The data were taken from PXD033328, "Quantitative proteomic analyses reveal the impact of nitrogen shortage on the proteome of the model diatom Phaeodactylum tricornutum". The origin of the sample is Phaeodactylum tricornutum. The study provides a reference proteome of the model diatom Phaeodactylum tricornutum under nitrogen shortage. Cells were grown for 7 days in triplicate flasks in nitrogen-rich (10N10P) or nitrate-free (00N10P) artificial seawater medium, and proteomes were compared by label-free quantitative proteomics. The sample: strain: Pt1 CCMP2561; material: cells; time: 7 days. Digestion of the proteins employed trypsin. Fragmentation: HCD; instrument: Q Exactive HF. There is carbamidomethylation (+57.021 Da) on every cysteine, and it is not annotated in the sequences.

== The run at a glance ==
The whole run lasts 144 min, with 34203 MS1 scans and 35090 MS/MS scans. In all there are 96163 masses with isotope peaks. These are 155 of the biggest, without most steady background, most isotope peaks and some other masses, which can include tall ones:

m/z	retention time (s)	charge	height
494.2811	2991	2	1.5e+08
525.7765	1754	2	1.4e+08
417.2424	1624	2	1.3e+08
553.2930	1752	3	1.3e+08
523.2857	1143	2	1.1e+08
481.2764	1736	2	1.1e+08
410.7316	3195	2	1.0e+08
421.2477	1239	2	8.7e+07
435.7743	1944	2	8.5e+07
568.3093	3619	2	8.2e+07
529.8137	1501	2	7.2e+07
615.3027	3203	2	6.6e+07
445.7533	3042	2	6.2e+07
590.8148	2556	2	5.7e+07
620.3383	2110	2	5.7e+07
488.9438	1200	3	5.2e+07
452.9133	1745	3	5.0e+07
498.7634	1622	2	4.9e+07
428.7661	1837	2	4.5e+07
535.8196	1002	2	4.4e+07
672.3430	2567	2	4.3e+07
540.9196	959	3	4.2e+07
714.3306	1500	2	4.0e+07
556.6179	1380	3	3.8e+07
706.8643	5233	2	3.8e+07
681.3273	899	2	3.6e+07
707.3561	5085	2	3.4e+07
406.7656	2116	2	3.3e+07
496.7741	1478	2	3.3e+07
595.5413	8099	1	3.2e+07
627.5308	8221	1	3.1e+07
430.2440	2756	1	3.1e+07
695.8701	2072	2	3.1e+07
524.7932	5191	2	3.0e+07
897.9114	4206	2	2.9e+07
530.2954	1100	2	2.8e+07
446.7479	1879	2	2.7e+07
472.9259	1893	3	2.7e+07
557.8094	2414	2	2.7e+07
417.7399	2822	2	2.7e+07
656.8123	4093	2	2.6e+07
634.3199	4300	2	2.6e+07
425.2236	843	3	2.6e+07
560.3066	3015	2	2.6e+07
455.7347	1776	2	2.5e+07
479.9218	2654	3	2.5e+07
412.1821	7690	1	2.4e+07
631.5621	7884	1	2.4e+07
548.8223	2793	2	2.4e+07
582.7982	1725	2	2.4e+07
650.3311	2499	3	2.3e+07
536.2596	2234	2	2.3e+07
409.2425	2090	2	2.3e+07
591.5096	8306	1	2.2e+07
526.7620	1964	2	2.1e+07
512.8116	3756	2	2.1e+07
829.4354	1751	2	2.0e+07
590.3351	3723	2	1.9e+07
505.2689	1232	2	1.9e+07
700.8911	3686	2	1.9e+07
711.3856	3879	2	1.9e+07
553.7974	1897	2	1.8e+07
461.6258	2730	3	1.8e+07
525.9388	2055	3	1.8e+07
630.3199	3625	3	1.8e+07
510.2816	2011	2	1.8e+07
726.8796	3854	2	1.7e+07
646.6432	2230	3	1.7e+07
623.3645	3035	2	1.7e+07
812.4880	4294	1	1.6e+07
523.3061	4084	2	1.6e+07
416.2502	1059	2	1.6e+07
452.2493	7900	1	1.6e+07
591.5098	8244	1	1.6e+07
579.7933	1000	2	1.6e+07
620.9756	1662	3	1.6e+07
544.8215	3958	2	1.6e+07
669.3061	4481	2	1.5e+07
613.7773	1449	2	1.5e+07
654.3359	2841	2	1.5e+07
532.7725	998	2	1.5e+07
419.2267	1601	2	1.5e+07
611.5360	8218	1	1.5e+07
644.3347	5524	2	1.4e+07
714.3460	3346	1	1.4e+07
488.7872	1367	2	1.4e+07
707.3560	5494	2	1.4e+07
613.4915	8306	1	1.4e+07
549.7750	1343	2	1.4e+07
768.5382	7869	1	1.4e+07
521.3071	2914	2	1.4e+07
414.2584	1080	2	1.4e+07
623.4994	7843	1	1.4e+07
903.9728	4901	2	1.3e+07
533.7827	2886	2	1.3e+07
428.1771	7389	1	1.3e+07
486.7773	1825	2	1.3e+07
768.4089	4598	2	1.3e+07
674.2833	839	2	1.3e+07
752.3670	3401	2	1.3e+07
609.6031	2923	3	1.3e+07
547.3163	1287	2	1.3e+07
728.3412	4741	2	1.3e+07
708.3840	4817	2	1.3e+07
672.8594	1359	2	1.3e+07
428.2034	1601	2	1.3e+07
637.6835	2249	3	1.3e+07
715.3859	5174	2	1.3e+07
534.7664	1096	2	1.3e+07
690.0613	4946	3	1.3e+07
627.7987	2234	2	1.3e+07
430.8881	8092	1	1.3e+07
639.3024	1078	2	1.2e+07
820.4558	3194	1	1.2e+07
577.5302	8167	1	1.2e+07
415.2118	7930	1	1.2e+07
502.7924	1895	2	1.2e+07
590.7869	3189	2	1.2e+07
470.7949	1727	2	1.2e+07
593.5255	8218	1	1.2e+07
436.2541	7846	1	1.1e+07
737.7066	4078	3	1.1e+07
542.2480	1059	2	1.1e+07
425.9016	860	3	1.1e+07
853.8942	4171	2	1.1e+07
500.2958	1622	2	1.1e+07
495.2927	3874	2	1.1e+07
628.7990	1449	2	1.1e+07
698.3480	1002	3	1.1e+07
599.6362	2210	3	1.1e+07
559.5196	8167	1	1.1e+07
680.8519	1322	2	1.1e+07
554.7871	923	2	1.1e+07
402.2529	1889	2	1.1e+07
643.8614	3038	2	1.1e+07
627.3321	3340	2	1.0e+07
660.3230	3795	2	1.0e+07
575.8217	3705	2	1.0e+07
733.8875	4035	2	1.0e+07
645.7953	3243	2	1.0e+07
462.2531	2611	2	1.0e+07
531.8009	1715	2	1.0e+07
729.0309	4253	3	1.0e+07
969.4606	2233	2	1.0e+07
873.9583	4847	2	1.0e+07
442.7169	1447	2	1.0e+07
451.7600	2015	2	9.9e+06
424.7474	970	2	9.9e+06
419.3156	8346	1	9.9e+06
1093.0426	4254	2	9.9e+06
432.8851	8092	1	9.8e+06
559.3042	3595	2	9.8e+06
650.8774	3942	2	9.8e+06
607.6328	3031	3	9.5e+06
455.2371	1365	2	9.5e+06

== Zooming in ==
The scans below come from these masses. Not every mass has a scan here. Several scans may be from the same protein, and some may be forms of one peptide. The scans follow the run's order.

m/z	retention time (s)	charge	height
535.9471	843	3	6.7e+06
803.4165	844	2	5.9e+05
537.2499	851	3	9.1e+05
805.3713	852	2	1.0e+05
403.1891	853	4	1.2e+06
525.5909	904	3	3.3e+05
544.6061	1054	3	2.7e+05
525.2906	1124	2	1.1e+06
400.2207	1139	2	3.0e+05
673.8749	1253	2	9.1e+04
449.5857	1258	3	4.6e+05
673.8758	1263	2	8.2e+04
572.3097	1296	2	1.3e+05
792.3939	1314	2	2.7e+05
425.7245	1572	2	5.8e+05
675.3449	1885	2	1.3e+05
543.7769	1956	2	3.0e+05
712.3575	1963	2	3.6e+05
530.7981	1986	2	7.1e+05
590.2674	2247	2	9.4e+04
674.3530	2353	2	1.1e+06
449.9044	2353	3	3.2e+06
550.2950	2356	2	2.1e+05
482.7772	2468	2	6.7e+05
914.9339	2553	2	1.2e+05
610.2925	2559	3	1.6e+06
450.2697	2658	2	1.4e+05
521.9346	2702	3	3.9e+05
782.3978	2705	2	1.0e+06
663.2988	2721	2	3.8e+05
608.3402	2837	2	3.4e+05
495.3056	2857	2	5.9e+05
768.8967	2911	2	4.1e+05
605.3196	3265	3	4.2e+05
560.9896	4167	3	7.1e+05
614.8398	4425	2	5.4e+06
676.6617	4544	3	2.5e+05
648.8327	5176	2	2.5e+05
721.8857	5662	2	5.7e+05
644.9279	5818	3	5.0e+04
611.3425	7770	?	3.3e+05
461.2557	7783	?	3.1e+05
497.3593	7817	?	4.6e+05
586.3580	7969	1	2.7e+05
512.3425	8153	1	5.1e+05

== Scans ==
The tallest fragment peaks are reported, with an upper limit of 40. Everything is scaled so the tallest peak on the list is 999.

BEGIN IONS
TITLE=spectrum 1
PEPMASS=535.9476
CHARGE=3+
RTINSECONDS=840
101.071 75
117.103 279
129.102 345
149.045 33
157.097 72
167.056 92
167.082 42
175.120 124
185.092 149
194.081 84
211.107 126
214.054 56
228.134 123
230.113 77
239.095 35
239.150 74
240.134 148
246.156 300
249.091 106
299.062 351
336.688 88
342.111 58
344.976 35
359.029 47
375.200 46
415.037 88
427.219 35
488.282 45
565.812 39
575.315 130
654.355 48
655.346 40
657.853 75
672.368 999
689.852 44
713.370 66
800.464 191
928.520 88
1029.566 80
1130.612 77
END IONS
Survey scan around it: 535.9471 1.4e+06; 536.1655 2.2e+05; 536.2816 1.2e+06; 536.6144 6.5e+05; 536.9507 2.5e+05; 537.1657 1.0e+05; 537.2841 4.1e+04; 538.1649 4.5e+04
Candidate: VQTM[+15.9949]TTQKPSLEAR (0.99)
Peak assignments: [(101.071, "Q immonium"), (157.097, "internal PS-CO"), (167.082, "internal PS-H2O"), (175.120, "y1"), (185.092, "internal PS"), (211.107, "b2-NH3"), (228.134, "b2"), (230.113, "internal QT"), (246.156, "y2"), (249.091, "internal TM[+15.9949]"), (336.688, "y6++"), (375.200, "y3"), (427.219, "internal PSLE"), (488.282, "y4"), (565.812, "y10++"), (575.315, "y5"), (654.355, "y6-H2O"), (655.346, "y6-NH3"), (657.853, "y12-CH4SO++"), (672.368, "y6"), (689.852, "y12++"), (800.464, "y7"), (928.520, "y8"), (1029.566, "y9"), (1130.612, "y10")]

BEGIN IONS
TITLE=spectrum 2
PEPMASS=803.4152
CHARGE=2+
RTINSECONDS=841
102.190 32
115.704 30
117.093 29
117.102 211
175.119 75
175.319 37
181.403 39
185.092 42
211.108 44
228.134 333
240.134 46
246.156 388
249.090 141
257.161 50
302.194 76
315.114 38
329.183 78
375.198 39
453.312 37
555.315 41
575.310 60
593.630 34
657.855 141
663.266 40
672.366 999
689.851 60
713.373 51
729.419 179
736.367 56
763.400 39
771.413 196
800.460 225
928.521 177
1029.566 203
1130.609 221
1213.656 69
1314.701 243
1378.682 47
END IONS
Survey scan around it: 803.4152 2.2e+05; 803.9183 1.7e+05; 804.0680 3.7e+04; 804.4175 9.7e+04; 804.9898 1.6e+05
Same neutral mass as scan 1, at another charge and at about the same time. Shared peaks include scan 1's y3, y5, y6, y7, y8, y9, y10 and y12++.
Candidate: VQTM[+15.9949]TTQKPSLEAR (0.99)
Peak assignments: [(175.119, "y1"), (185.092, "internal PS"), (211.108, "b2-NH3"), (228.134, "b2"), (246.156, "y2"), (249.090, "internal TM[+15.9949]"), (257.161, "internal QK"), (329.183, "b3"), (375.198, "y3"), (575.310, "y5"), (657.855, "y12-CH4SO++"), (672.366, "y6"), (689.851, "y12++"), (771.413, "precursor-CH4SO++"), (800.460, "y7"), (928.521, "y8"), (1029.566, "y9"), (1130.609, "y10"), (1213.656, "y11-CH4SO"), (1314.701, "y12-CH4SO")]

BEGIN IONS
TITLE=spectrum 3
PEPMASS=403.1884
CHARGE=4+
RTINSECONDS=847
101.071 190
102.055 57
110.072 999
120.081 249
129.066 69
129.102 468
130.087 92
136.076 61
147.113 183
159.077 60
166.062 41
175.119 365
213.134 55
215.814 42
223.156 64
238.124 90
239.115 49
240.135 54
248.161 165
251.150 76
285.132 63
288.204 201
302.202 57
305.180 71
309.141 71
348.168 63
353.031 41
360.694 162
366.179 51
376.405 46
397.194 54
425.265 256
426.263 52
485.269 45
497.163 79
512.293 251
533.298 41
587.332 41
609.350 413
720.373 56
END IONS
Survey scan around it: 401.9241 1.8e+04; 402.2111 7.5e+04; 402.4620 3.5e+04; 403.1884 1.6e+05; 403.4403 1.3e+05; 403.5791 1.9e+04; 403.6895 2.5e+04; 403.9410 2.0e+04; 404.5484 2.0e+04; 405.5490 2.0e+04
Candidate: AGTFHEDDQPSHLR (0.99)
Peak assignments: [(101.071, "a2"), (102.055, "E immonium"), (110.072, "H immonium"), (120.081, "F immonium"), (129.066, "b2"), (159.077, "internal GT"), (175.119, "y1"), (213.134, "y3++"), (223.156, "internal HL-CO"), (251.150, "internal HL"), (288.204, "y2"), (305.180, "y5++"), (360.694, "y6-NH3++"), (366.179, "y9+++"), (425.265, "y3"), (497.163, "internal HEDD"), (512.293, "y4"), (609.350, "y5"), (720.373, "y6-NH3")]

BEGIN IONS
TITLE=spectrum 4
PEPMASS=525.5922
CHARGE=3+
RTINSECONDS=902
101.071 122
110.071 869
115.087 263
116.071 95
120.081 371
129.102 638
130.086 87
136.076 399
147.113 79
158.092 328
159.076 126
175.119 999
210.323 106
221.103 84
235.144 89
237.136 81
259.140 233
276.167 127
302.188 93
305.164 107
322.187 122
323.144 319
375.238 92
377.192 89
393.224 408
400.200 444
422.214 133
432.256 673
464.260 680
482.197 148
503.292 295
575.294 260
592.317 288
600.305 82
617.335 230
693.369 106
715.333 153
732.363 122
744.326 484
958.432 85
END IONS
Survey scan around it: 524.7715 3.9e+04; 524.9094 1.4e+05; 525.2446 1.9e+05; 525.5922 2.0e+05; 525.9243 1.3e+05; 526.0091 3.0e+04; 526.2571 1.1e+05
Candidate: VYHAGTDVDNAGVTR (0.99)
Peak assignments: [(110.071, "H immonium"), (136.076, "Y immonium"), (158.092, "y1-NH3"), (159.076, "internal GT"), (175.119, "y1"), (235.144, "a2"), (259.140, "y2-NH3"), (276.167, "y2"), (375.238, "y3"), (400.200, "b3"), (432.256, "y4"), (503.292, "y5"), (600.305, "y6-NH3"), (617.335, "y6"), (715.333, "y7-NH3"), (732.363, "y7"), (744.326, "b7"), (958.432, "b9")]

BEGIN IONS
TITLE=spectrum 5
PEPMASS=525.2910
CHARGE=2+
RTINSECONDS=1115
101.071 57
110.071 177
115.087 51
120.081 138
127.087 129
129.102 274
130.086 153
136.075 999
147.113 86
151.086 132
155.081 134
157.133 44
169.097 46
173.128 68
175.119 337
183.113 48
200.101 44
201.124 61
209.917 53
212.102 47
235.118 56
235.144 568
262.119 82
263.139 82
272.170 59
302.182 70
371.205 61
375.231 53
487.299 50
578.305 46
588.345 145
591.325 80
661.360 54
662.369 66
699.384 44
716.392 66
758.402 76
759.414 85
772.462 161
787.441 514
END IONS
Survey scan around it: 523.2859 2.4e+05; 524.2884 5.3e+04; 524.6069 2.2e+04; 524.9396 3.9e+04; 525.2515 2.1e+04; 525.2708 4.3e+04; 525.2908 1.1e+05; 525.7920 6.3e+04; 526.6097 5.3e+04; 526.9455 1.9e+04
Candidate: YVAQTVNVR (0.99)
Peak assignments: [(101.071, "Q immonium"), (136.075, "Y immonium"), (173.128, "internal TV-CO"), (175.119, "y1"), (183.113, "internal TV-H2O"), (200.101, "internal AQ"), (201.124, "internal TV"), (235.144, "a2"), (263.139, "b2"), (371.205, "y3-NH3"), (487.299, "y4"), (588.345, "y5"), (699.384, "y6-NH3"), (787.441, "y7")]

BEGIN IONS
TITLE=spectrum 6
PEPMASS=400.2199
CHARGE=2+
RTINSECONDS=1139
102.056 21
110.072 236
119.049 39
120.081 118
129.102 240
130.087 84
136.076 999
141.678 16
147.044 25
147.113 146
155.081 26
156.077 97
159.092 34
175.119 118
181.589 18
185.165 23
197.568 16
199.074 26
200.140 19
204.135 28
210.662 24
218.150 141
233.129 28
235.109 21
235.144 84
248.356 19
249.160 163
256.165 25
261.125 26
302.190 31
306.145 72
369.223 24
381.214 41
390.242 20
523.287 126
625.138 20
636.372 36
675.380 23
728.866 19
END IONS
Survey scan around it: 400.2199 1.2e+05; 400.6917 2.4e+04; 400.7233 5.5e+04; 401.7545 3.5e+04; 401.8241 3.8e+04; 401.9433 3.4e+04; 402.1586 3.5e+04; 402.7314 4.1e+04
Candidate: YLAAYAK (0.99)
Peak assignments: [(129.102, "y1-H2O"), (130.087, "y1-NH3"), (136.076, "Y immonium"), (147.113, "y1"), (200.140, "y2-H2O"), (218.150, "y2"), (235.109, "internal AY"), (249.160, "a2"), (256.165, "internal LAA"), (306.145, "internal AAY"), (381.214, "y3"), (523.287, "y5"), (636.372, "y6")]

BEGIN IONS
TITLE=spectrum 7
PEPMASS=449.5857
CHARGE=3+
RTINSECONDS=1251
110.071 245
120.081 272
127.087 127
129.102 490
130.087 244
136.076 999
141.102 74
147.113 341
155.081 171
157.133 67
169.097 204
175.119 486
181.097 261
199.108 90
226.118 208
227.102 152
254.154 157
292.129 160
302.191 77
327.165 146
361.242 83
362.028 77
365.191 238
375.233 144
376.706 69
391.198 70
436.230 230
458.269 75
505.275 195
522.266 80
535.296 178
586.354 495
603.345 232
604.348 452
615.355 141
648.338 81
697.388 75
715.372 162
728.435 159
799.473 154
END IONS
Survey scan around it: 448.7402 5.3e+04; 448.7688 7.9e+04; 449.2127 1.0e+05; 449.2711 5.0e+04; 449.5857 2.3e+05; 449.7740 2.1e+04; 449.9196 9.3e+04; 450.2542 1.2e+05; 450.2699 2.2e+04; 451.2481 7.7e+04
Candidate: LNHAVPEPQTLK (0.99)
Peak assignments: [(110.071, "H immonium"), (129.102, "y1-H2O"), (130.087, "y1-NH3"), (147.113, "y1"), (327.165, "internal PQT"), (361.242, "y3"), (365.191, "b3"), (436.230, "b4"), (535.296, "b5"), (586.354, "y5"), (697.388, "y6-H2O")]

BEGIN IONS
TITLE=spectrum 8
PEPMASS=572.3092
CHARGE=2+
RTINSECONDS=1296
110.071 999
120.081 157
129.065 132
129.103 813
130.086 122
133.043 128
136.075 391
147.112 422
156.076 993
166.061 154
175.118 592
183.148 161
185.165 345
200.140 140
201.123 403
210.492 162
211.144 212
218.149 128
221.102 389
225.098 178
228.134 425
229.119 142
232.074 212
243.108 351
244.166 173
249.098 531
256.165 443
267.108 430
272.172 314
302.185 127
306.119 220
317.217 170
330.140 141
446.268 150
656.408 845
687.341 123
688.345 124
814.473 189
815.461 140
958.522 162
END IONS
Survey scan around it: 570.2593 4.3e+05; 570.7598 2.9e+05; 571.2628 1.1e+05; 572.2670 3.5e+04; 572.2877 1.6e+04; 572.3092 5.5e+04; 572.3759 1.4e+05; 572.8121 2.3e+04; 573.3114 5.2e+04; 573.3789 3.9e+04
Candidate: ANGSSAPIGITR (0.99)
Peak assignments: [(175.118, "y1"), (225.098, "b3-H2O"), (243.108, "b3"), (330.140, "b4"), (446.268, "y4"), (656.408, "y6"), (814.473, "y8"), (958.522, "y10")]

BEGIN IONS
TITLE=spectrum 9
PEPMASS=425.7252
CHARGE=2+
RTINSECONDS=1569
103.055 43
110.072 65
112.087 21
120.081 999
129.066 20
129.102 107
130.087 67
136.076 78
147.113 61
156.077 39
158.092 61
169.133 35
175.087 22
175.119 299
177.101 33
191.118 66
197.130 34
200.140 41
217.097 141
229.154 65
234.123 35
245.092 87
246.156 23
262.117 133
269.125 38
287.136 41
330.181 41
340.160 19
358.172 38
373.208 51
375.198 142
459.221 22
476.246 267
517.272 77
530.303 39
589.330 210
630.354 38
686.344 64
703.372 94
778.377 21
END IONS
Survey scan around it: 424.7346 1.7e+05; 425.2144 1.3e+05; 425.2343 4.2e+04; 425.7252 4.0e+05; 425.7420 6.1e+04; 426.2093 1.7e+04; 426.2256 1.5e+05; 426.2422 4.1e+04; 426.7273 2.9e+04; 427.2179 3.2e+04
Candidate: FNITAER (0.99)
Peak assignments: [(112.087, "R-NH3 immonium"), (120.081, "F immonium"), (158.092, "y1-NH3"), (175.119, "y1"), (234.123, "a2"), (245.092, "b2-NH3"), (262.117, "b2"), (287.136, "y2-NH3"), (358.172, "b3-NH3"), (375.198, "b3"), (459.221, "b4-NH3"), (476.246, "b4"), (589.330, "y5"), (686.344, "y6-NH3"), (703.372, "y6")]

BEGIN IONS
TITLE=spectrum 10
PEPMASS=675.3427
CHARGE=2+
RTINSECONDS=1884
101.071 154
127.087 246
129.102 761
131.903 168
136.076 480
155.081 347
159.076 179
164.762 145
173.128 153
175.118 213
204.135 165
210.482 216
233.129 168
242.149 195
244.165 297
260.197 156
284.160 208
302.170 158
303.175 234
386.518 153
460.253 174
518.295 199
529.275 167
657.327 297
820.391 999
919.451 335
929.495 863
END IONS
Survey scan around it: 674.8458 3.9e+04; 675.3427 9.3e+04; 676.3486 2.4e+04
Candidate: TSLQVYAGPEQR selected as M+1 (0.80); else TSLQ[+0.9840]VYAGPEQR (0.10)
Either deamidation, or the instrument picked a heavier isotope.
Peak assignments (top candidate): [(101.071, "Q immonium"), (136.076, "Y immonium"), (175.118, "y1"), (284.160, "b3-H2O"), (302.170, "b3"), (303.175, "y2"), (529.275, "y4"), (657.327, "y6"), (820.391, "y7"), (919.451, "y8")]

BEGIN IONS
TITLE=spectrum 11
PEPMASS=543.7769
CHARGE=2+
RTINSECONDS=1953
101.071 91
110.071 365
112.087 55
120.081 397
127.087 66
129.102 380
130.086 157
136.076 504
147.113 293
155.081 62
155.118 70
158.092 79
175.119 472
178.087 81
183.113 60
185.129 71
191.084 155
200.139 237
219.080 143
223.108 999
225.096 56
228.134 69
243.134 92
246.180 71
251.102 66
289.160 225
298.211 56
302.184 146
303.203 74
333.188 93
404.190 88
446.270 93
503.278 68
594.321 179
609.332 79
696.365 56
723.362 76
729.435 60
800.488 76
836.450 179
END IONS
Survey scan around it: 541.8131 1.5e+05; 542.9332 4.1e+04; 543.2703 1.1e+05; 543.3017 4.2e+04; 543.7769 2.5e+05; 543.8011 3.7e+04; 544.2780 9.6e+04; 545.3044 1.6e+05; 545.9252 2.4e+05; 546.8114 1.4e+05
Candidate: SYLEYQGVK (0.99)
Peak assignments: [(101.071, "Q immonium"), (129.102, "y1-H2O"), (130.086, "y1-NH3"), (136.076, "Y immonium"), (147.113, "y1"), (223.108, "a2"), (246.180, "y2"), (251.102, "b2"), (303.203, "y3"), (594.321, "y5"), (723.362, "y6"), (836.450, "y7")]

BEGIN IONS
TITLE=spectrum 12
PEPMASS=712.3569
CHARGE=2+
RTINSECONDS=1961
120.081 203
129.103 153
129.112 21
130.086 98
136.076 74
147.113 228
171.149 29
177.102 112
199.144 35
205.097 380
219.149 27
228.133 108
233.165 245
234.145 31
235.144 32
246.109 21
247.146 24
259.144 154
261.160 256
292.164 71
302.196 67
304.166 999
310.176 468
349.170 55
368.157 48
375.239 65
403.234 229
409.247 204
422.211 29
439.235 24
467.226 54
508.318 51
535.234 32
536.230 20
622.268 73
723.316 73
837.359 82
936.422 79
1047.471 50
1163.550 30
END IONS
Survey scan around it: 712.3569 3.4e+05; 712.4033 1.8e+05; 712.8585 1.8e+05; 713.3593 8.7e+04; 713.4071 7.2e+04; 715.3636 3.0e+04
Candidate: IFVQVNTSGEDSK (0.99)
Peak assignments: [(120.081, "F immonium"), (129.103, "y1-H2O"), (130.086, "y1-NH3"), (147.113, "y1"), (233.165, "a2"), (234.145, "y2"), (246.109, "internal TSG"), (261.160, "b2"), (349.170, "y3"), (535.234, "y5"), (622.268, "y6"), (723.316, "y7"), (837.359, "y8"), (936.422, "y9"), (1163.550, "y11")]

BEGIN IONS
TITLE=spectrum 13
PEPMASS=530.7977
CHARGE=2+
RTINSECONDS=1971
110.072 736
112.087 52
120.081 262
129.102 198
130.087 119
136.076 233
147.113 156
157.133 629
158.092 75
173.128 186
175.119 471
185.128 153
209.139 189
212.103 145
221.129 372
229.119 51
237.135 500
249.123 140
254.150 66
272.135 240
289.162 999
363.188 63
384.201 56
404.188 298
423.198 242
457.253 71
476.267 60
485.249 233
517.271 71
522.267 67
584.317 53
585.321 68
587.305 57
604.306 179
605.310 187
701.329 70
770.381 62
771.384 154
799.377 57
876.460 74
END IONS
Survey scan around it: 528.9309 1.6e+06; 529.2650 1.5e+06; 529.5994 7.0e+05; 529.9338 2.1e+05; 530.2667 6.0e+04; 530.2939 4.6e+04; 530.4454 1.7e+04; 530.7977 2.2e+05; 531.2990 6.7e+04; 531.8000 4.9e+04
Candidate: AIATVELTDK (0.99)
Peak assignments: [(129.102, "y1-H2O"), (130.087, "y1-NH3"), (147.113, "y1"), (157.133, "a2"), (185.128, "b2"), (363.188, "y3"), (476.267, "y4"), (585.321, "b6"), (587.305, "y5-H2O"), (605.310, "y5"), (876.460, "y8")]

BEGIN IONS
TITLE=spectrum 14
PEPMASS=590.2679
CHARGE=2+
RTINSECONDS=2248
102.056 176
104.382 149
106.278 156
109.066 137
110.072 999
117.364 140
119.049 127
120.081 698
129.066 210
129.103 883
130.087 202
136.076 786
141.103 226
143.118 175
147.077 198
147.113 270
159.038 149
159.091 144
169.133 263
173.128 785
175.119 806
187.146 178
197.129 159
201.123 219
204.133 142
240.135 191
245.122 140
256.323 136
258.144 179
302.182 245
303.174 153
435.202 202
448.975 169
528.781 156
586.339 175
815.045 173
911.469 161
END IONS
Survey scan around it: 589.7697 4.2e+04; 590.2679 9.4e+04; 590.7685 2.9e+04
Candidate: not identified

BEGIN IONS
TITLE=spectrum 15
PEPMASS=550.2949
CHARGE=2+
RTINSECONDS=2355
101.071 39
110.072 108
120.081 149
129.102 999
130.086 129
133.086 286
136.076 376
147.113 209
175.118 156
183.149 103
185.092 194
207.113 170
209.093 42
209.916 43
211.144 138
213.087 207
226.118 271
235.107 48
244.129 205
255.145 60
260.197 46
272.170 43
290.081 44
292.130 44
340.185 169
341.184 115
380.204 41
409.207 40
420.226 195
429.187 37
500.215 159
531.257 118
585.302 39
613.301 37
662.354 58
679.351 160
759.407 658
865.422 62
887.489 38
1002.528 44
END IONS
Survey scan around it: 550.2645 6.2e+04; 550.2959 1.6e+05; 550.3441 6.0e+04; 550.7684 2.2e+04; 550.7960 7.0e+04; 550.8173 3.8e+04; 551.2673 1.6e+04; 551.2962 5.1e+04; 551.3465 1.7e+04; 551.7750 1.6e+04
Candidate: PDKPLECLK (0.99)
Peak assignments: [(129.102, "y1-H2O"), (130.086, "y1-NH3"), (147.113, "y1"), (185.092, "a2"), (213.087, "b2"), (260.197, "y2"), (340.185, "internal PLE"), (341.184, "b3"), (380.204, "y6++"), (420.226, "y3"), (500.215, "internal PLEC"), (531.257, "y4-H2O"), (613.301, "internal PLECL"), (662.354, "y5"), (759.407, "y6"), (1002.528, "y8")]

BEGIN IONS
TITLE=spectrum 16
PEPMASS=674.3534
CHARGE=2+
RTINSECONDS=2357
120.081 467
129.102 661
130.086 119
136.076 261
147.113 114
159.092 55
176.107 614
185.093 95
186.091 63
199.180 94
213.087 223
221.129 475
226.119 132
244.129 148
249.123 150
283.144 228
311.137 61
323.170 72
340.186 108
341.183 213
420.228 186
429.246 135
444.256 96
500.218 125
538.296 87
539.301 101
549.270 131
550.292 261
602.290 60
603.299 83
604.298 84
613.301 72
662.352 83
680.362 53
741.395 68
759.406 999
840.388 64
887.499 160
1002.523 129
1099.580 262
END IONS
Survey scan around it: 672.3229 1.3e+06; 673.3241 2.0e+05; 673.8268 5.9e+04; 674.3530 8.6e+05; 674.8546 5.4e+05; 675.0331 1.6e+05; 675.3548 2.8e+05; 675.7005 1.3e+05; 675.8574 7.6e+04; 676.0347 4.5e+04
Relative to scan 15, this peptide measures about 248.12 Da heavier. Shared peaks include that scan's y1, y3, y5, y6 and y8.
Candidate: FTPDKPLECLK (0.99)
Peak assignments: [(120.081, "F immonium"), (129.102, "y1-H2O"), (130.086, "y1-NH3"), (147.113, "y1"), (185.093, "internal PD-CO"), (213.087, "internal PD"), (221.129, "a2"), (244.129, "internal DK"), (249.123, "b2"), (323.170, "y5-NH3++"), (340.186, "internal PLE"), (341.183, "internal PDK"), (420.228, "y3"), (444.256, "y7++"), (500.218, "internal PLEC"), (549.270, "y4"), (550.292, "y9++"), (613.301, "internal PLECL"), (662.352, "y5"), (680.362, "internal PDKPLE"), (741.395, "y6-H2O"), (759.406, "y6"), (887.499, "y7"), (1002.523, "y8"), (1099.580, "y9")]

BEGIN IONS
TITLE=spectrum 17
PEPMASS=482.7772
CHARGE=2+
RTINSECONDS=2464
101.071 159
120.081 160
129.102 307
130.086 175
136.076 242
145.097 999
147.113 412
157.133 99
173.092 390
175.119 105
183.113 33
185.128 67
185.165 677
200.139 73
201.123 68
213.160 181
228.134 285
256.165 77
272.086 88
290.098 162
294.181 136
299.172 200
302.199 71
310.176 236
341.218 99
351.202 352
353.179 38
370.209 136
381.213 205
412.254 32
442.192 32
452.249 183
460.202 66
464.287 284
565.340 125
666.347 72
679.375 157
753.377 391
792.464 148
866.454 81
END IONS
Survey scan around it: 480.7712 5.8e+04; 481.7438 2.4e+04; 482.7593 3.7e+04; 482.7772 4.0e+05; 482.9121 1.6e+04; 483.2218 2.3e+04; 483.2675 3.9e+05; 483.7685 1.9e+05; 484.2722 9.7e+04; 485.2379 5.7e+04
Candidate: TALNLAAYK (0.99)
Peak assignments: [(129.102, "y1-H2O"), (130.086, "y1-NH3"), (136.076, "Y immonium"), (145.097, "a2"), (147.113, "y1"), (157.133, "internal AL-CO"), (173.092, "b2"), (185.128, "internal AL"), (200.139, "internal LN-CO"), (228.134, "internal LN"), (256.165, "internal LAA"), (299.172, "internal ALN"), (310.176, "y2"), (341.218, "internal LNL"), (370.209, "internal NLAA"), (381.213, "y3"), (412.254, "internal ALNL"), (452.249, "y4"), (565.340, "y5"), (679.375, "y6"), (792.464, "y7")]
Apparently also in the isolation window: VLSSDIGFK [z=2] - b2 213.160, y2 294.181, y3 351.202, y4 464.287, y6 666.347, y7 753.377

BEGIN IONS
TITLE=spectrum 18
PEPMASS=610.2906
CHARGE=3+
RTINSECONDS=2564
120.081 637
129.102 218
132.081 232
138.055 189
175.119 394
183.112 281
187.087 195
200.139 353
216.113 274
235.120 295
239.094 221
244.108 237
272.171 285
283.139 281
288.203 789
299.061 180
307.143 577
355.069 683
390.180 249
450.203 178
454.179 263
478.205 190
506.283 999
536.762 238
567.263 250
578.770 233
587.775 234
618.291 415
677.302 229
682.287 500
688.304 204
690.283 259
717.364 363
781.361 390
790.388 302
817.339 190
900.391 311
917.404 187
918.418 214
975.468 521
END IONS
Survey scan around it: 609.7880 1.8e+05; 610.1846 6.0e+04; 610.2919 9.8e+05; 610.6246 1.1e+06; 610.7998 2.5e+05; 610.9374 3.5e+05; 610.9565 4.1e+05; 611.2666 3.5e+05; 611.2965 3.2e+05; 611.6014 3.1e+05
Candidate: QVPHGADETLVDLM[+15.9949]CK (0.90)
Peak assignments: [(129.102, "y1-H2O"), (200.139, "a2"), (307.143, "y2"), (390.180, "y3-CH4SO"), (454.179, "y3"), (478.205, "internal PHGAD"), (567.263, "y4"), (618.291, "y5-CH4SO"), (682.287, "y5"), (688.304, "b7-NH3"), (717.364, "y6-CH4SO"), (781.361, "y6"), (917.404, "b9-H2O")]

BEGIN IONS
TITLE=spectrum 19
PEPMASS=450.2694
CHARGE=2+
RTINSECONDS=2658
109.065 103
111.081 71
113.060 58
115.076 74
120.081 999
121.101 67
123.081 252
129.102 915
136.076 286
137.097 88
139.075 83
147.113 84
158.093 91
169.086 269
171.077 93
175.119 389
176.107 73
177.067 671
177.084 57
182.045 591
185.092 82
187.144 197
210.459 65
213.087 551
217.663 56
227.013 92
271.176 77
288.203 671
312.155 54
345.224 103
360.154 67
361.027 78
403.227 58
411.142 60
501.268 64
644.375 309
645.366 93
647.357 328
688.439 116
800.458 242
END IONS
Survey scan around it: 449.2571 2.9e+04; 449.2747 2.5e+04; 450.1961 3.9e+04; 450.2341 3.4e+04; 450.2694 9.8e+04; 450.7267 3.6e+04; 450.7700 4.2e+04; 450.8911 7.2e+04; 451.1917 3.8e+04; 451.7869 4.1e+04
Candidate: VGVGLEGLR (0.80); else another sequence or form (0.20)
Peak assignments: [(129.102, "a2"), (158.093, "y1-NH3"), (175.119, "y1"), (271.176, "y2-NH3"), (288.203, "y2"), (345.224, "y3"), (644.375, "y6"), (800.458, "y8")]

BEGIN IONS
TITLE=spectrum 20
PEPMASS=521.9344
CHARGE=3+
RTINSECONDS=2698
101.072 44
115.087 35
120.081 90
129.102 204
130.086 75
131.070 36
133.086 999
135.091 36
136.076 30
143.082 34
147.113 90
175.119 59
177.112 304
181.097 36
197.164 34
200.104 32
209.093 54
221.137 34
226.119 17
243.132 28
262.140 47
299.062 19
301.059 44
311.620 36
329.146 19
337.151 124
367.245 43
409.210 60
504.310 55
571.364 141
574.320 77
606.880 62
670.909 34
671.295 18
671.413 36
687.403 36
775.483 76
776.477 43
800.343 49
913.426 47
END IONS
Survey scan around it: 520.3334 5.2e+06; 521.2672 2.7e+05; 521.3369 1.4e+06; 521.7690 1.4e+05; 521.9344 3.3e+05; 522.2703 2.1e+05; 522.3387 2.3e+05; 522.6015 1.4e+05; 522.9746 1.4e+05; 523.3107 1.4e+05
Candidate: AAANM[+15.9949]M[+15.9949]AALLAQEVK (0.90)
Peak assignments: [(101.072, "Q immonium"), (115.087, "a2"), (129.102, "y1-H2O"), (130.086, "y1-NH3"), (143.082, "b2"), (147.113, "y1"), (574.320, "y5"), (687.403, "y6")]

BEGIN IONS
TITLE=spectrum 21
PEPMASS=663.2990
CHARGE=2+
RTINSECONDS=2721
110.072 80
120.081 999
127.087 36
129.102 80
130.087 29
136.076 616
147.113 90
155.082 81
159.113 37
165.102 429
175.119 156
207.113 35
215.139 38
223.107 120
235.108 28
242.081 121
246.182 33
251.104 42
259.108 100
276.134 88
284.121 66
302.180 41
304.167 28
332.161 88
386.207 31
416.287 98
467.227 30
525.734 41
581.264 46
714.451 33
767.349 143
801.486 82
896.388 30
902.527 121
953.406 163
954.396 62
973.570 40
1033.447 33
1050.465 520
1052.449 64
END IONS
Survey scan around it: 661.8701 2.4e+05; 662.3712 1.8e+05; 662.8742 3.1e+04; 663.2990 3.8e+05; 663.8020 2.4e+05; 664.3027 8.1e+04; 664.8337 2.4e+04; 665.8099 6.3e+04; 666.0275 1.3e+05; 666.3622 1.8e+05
Candidate: FQPGEWNYER (0.99)
Peak assignments: [(120.081, "F immonium"), (127.087, "internal PG-CO"), (136.076, "Y immonium"), (155.082, "internal PG"), (175.119, "y1"), (259.108, "b2-NH3"), (276.134, "b2"), (304.167, "y2"), (467.227, "y3"), (525.734, "y8++"), (581.264, "y4"), (767.349, "y5"), (896.388, "y6"), (953.406, "y7"), (1033.447, "y8-NH3"), (1050.465, "y8")]
Apparently also in the isolation window: VSYATSAVQLGVK [z=2] - y1 147.113, y2 246.182, y4 416.287, y7 714.451, y8 801.486, y9 902.527, y10 973.570

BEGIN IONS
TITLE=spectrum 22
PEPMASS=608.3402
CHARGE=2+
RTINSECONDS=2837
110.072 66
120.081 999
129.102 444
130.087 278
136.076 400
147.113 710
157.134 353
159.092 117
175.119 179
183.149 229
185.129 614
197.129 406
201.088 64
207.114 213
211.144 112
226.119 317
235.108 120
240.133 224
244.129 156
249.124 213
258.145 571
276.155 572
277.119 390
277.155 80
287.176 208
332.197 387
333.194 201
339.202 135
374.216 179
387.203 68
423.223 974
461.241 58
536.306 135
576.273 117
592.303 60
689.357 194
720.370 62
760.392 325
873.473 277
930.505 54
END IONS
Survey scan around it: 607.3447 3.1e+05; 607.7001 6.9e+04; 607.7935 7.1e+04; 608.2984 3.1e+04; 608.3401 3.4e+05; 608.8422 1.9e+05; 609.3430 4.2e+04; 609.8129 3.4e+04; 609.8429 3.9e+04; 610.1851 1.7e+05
Candidate: LTAPIQSATWK (0.99)
Peak assignments: [(129.102, "y1-H2O"), (130.087, "y1-NH3"), (147.113, "y1"), (159.092, "W immonium"), (197.129, "b2-H2O"), (333.194, "y2"), (592.303, "y5"), (720.370, "y6"), (930.505, "y8")]

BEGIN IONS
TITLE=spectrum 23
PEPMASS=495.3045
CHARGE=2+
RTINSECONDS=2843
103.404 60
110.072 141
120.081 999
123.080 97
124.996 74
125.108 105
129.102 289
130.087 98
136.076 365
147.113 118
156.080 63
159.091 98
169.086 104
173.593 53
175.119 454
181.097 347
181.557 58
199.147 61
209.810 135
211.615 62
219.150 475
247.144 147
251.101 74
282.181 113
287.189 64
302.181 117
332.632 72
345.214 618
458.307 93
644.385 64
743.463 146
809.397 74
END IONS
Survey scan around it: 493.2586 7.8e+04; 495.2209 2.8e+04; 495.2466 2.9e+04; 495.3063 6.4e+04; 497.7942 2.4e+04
Candidate: FVVVTVPTK (0.98)
Peak assignments: [(120.081, "F immonium"), (129.102, "y1-H2O"), (130.087, "y1-NH3"), (147.113, "y1"), (219.150, "a2"), (247.144, "b2"), (345.214, "y3"), (743.463, "y7")]

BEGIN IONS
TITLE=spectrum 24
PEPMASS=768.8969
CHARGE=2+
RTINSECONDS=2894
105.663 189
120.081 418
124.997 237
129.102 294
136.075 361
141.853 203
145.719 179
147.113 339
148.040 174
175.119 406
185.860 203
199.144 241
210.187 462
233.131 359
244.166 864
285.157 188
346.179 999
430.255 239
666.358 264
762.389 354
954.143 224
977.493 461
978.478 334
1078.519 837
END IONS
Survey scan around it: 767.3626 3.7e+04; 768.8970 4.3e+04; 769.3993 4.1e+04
Candidate: VVM[+15.9949]ITSQGGSVTWR (0.90)
Peak assignments: [(175.119, "y1"), (199.144, "b2"), (346.179, "b3"), (762.389, "y7"), (1078.519, "y10")]

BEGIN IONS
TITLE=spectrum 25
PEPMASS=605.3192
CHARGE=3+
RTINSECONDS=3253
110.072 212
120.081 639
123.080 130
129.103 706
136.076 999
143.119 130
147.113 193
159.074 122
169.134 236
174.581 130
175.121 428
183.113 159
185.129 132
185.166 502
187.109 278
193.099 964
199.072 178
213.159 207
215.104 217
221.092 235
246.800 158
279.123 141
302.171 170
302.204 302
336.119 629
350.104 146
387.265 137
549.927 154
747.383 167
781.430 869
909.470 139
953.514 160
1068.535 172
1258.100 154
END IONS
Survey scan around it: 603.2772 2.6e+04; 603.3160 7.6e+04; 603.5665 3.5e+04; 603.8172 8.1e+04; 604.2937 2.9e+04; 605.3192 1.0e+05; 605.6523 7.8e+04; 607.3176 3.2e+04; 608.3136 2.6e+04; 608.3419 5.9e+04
Candidate: GYDVVIVDTAPTGHTLR (0.90)
Peak assignments: [(110.072, "H immonium"), (136.076, "Y immonium"), (175.121, "y1"), (185.166, "internal VI-CO"), (187.109, "internal DV-CO"), (193.099, "a2"), (213.159, "internal VI"), (215.104, "internal DV"), (221.092, "b2"), (336.119, "b3"), (781.430, "y7"), (953.514, "y9"), (1068.535, "y10")]

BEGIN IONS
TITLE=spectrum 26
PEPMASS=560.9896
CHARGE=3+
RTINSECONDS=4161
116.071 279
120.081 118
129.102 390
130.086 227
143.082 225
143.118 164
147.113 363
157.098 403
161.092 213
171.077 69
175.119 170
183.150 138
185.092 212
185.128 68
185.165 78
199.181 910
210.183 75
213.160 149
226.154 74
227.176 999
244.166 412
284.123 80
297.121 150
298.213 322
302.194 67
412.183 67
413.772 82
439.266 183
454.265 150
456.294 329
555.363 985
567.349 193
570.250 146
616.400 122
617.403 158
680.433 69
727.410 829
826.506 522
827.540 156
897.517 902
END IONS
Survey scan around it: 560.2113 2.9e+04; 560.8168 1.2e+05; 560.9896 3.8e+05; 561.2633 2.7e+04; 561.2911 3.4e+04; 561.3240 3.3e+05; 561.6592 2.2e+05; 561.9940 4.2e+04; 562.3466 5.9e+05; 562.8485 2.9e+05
Candidate: SPEGQAALTPIKDLIK (0.90)
Peak assignments: [(129.102, "y1-H2O"), (130.086, "y1-NH3"), (147.113, "y1"), (157.098, "a2"), (185.092, "b2"), (413.772, "y7++"), (570.250, "b6"), (616.400, "y5")]

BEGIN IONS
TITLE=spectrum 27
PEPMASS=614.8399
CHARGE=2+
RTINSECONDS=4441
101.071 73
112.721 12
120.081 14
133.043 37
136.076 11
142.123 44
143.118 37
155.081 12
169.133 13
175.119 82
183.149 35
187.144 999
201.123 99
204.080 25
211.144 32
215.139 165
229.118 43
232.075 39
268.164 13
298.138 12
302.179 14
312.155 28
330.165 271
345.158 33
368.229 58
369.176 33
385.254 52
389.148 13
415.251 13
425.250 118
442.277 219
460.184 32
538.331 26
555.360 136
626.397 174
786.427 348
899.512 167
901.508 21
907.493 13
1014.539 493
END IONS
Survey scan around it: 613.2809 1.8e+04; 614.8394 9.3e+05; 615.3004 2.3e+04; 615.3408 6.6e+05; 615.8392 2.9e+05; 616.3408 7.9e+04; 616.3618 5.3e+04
Candidate: TIDICAIGPLR (0.99)
Peak assignments: [(133.043, "C(cam) immonium"), (155.081, "internal GP"), (175.119, "y1"), (183.149, "internal PL-CO"), (187.144, "a2"), (201.123, "internal ID-CO"), (204.080, "internal CA-CO"), (211.144, "internal PL"), (215.139, "b2"), (229.118, "internal ID"), (232.075, "internal CA"), (268.164, "internal IGP"), (312.155, "b3-H2O"), (330.165, "b3"), (345.158, "internal ICA"), (368.229, "y3-NH3"), (385.254, "y3"), (389.148, "internal DIC"), (425.250, "y4-NH3"), (442.277, "y4"), (460.184, "internal DICA"), (538.331, "y5-NH3"), (555.360, "y5"), (626.397, "y6"), (786.427, "y7"), (899.512, "y8"), (1014.539, "y9")]

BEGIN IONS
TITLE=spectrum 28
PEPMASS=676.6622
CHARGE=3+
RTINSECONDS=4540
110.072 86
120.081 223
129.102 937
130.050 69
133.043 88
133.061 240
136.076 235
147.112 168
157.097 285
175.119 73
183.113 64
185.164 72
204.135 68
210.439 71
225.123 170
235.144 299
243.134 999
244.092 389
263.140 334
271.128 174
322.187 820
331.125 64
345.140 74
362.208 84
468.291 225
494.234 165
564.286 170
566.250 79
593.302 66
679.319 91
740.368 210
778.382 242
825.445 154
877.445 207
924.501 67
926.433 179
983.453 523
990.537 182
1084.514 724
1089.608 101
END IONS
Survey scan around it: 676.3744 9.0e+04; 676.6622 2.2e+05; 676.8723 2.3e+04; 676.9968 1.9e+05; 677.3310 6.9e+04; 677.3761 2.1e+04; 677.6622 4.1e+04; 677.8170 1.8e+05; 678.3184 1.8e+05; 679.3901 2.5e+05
Candidate: GVDQTSNELCVDLEHAIK (0.90)
Peak assignments: [(110.072, "H immonium"), (129.102, "a2"), (133.043, "C(cam) immonium"), (147.112, "y1"), (157.097, "b2"), (322.187, "internal HAI"), (331.125, "internal SNE"), (345.140, "internal DQT"), (468.291, "y4"), (825.445, "y7")]
Apparently also in the isolation window: YVVLVVDQFGGR [z=2] - y1 175.119, b2 263.140, b3 362.208, y5 564.286, y7 778.382, y8 877.445, y9 990.537, y10 1089.608

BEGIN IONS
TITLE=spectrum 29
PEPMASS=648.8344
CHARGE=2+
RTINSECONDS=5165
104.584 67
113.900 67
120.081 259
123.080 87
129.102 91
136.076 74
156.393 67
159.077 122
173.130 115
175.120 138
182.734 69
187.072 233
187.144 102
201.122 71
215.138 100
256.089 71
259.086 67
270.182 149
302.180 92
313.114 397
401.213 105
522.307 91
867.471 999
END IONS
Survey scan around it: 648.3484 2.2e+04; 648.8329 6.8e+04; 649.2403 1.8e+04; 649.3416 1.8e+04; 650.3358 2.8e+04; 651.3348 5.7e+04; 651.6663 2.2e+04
Candidate: DASGVPTFLFSR (0.90)
Peak assignments: [(120.081, "F immonium"), (159.077, "a2"), (175.120, "y1"), (187.072, "b2"), (256.089, "b3-H2O"), (313.114, "b4-H2O"), (522.307, "y4"), (867.471, "y7")]

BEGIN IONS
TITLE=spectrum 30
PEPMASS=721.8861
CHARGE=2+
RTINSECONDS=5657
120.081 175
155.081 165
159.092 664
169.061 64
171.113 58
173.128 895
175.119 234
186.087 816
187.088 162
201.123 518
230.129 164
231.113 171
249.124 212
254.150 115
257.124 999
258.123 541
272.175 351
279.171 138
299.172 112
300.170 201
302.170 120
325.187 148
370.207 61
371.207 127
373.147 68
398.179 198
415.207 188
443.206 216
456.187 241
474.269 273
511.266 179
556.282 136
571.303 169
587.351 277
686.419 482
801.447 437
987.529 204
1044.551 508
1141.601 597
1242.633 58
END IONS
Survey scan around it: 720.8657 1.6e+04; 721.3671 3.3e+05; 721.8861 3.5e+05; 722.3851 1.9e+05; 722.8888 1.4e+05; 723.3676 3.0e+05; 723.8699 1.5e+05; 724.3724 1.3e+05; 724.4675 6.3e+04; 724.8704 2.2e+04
Candidate: SLTPGWDVLGLER (0.99)
Peak assignments: [(155.081, "internal PG"), (159.092, "W immonium"), (171.113, "internal LG"), (173.128, "a2"), (175.119, "y1"), (201.123, "b2"), (302.170, "b3"), (456.187, "internal PGWD"), (474.269, "y4"), (571.303, "y10++"), (587.351, "y5"), (686.419, "y6"), (801.447, "y7"), (987.529, "y8"), (1044.551, "y9"), (1141.601, "y10")]

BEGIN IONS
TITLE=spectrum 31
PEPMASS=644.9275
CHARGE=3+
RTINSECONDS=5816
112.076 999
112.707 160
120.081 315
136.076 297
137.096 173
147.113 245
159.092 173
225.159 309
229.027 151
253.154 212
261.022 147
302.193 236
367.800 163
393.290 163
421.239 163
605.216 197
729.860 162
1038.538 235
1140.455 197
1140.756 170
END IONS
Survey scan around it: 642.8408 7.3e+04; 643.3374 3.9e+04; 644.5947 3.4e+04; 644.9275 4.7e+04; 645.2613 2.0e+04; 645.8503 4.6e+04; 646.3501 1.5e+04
Candidate: no confident match

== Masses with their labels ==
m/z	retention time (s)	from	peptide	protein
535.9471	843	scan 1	VQTM[+15.9949]TTQKPSLEAR	Rubredoxin-like domain-containing protein (B7GE71)
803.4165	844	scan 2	VQTM[+15.9949]TTQKPSLEAR	Rubredoxin-like domain-containing protein (B7GE71)
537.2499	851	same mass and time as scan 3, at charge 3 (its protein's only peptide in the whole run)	AGTFHEDDQPSHLR	Electron transfer flavoprotein-ubiquinone oxidoreductase (B7G8C3) (rests on one peptide)
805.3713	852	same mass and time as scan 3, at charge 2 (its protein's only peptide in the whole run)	AGTFHEDDQPSHLR	Electron transfer flavoprotein-ubiquinone oxidoreductase (B7G8C3) (rests on one peptide)
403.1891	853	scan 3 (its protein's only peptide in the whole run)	AGTFHEDDQPSHLR	Electron transfer flavoprotein-ubiquinone oxidoreductase (B7G8C3) (rests on one peptide)
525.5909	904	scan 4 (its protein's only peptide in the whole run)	VYHAGTDVDNAGVTR	Phosphoribosylformylglycinamidine cyclo-ligase (B7G2B9) (rests on one peptide)
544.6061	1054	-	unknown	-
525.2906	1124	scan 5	YVAQTVNVR	Uncharacterized protein (A0A8J9WZM7)
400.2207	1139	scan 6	YLAAYAK	Rubredoxin-like domain-containing protein (B7GE71)
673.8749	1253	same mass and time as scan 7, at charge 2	LNHAVPEPQTLK	Alanine racemase N-terminal domain-containing protein (A0A8J9T0F7)
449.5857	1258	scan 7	LNHAVPEPQTLK	Alanine racemase N-terminal domain-containing protein (A0A8J9T0F7)
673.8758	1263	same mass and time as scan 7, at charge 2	LNHAVPEPQTLK	Alanine racemase N-terminal domain-containing protein (A0A8J9T0F7)
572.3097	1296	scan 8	ANGSSAPIGITR	AAA+ ATPase domain-containing protein (A0A8J9T7K3)
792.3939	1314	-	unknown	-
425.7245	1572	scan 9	FNITAER	Uncharacterized protein (A0A8J9WZM7)
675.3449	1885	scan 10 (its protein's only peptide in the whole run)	TSLQVYAGPEQR selected as M+1 (uncertain)	Electron transfer flavoprotein-ubiquinone oxidoreductase (B7G8C3) (rests on one peptide)
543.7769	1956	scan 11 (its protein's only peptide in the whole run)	SYLEYQGVK	AB hydrolase-1 domain-containing protein (A0A8J9X701) (rests on one peptide)
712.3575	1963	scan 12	IFVQVNTSGEDSK	Alanine racemase N-terminal domain-containing protein (A0A8J9T0F7)
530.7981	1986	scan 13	AIATVELTDK	sulfate adenylyltransferase (B7GA44)
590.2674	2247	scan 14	unknown	-
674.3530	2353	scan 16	FTPDKPLECLK	sulfate adenylyltransferase (B7GA44)
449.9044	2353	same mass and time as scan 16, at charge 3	FTPDKPLECLK	sulfate adenylyltransferase (B7GA44)
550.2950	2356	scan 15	PDKPLECLK	sulfate adenylyltransferase (B7GA44)
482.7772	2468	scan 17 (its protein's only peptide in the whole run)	TALNLAAYK	rpl16 (rests on one peptide)
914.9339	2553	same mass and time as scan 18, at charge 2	QVPHGADETLVDLM[+15.9949]CK	sulfate adenylyltransferase (B7GA44)
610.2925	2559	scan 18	QVPHGADETLVDLM[+15.9949]CK	sulfate adenylyltransferase (B7GA44)
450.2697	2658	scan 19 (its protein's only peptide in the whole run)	VGVGLEGLR (uncertain)	Conserved oligomeric Golgi complex subunit 7 (B7FT53), if the peptide is right (rests on one peptide)
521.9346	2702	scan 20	AAANM[+15.9949]M[+15.9949]AALLAQEVK	Short-chain alcohol dehydrogenase with NAD or NADP as acceptor (B5Y5C8)
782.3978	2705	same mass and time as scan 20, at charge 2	AAANM[+15.9949]M[+15.9949]AALLAQEVK	Short-chain alcohol dehydrogenase with NAD or NADP as acceptor (B5Y5C8)
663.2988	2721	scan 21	FQPGEWNYER	Uncharacterized protein (A0A8J9WZM7)
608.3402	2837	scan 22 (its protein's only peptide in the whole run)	LTAPIQSATWK	CS domain-containing protein (B7FV81) (rests on one peptide)
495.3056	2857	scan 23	FVVVTVPTK	AAA+ ATPase domain-containing protein (A0A8J9T7K3)
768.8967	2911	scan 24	VVM[+15.9949]ITSQGGSVTWR	Short-chain alcohol dehydrogenase with NAD or NADP as acceptor (B5Y5C8)
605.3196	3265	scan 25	GYDVVIVDTAPTGHTLR	AAA+ ATPase domain-containing protein (A0A8J9T7K3)
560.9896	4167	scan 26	SPEGQAALTPIKDLIK	Rubredoxin-like domain-containing protein (B7GE71)
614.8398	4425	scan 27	TIDICAIGPLR	Short-chain alcohol dehydrogenase with NAD or NADP as acceptor (B5Y5C8)
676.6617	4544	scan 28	GVDQTSNELCVDLEHAIK	Short-chain alcohol dehydrogenase with NAD or NADP as acceptor (B5Y5C8)
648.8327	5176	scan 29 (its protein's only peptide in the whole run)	DASGVPTFLFSR	DSBA-like thioredoxin domain-containing protein (A0A8J9S1C3) (rests on one peptide)
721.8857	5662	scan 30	SLTPGWDVLGLER	Rubredoxin-like domain-containing protein (B7GE71)
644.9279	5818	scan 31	unknown	-
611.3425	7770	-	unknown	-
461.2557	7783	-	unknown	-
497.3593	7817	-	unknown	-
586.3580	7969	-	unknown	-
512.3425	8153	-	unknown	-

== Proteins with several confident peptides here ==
- Scans 1, 2, 6, 26 and 30: 4 peptides of Rubredoxin-like domain-containing protein (PHATRDRAFT_50464, B7GE71). These scans cover residues 149-162, 247-253, 311-326 and 364-376 of its 486 residues.
- Scans 3 and 10: 2 peptides of Electron transfer flavoprotein-ubiquinone oxidoreductase (PHATRDRAFT_42245, B7G8C3). These scans cover residues 481-494 and 506-517 of its 575 residues.
- Scans 5, 9 and 21: 3 peptides of Uncharacterized protein (PTTT1_LOCUS7365, A0A8J9WZM7). These scans cover residues 55-64, 149-155 and 311-319 of its 456 residues.
- Scans 7 and 12: 2 peptides of Alanine racemase N-terminal domain-containing protein (PTTT1_LOCUS34005, A0A8J9T0F7). These scans cover residues 133-157 of its 250 residues.
- Scans 8, 23 and 25: 3 peptides of AAA+ ATPase domain-containing protein (PTTT1_LOCUS27488, A0A8J9T7K3). These scans cover residues 243-259, 333-341 and 415-426 of its 800 residues.
- Scans 13, 15, 16 and 18: 4 peptides of sulfate adenylyltransferase (PHATRDRAFT_42282, B7GA44). These scans cover residues 4-19 and 107-127 of its 383 residues.
- Scans 20, 24, 27 and 28: 4 peptides of Short-chain alcohol dehydrogenase with NAD or NADP as acceptor (PHATR_33463, B5Y5C8). These scans cover residues 90-107, 139-149, 166-179 and 196-210 of its 277 residues.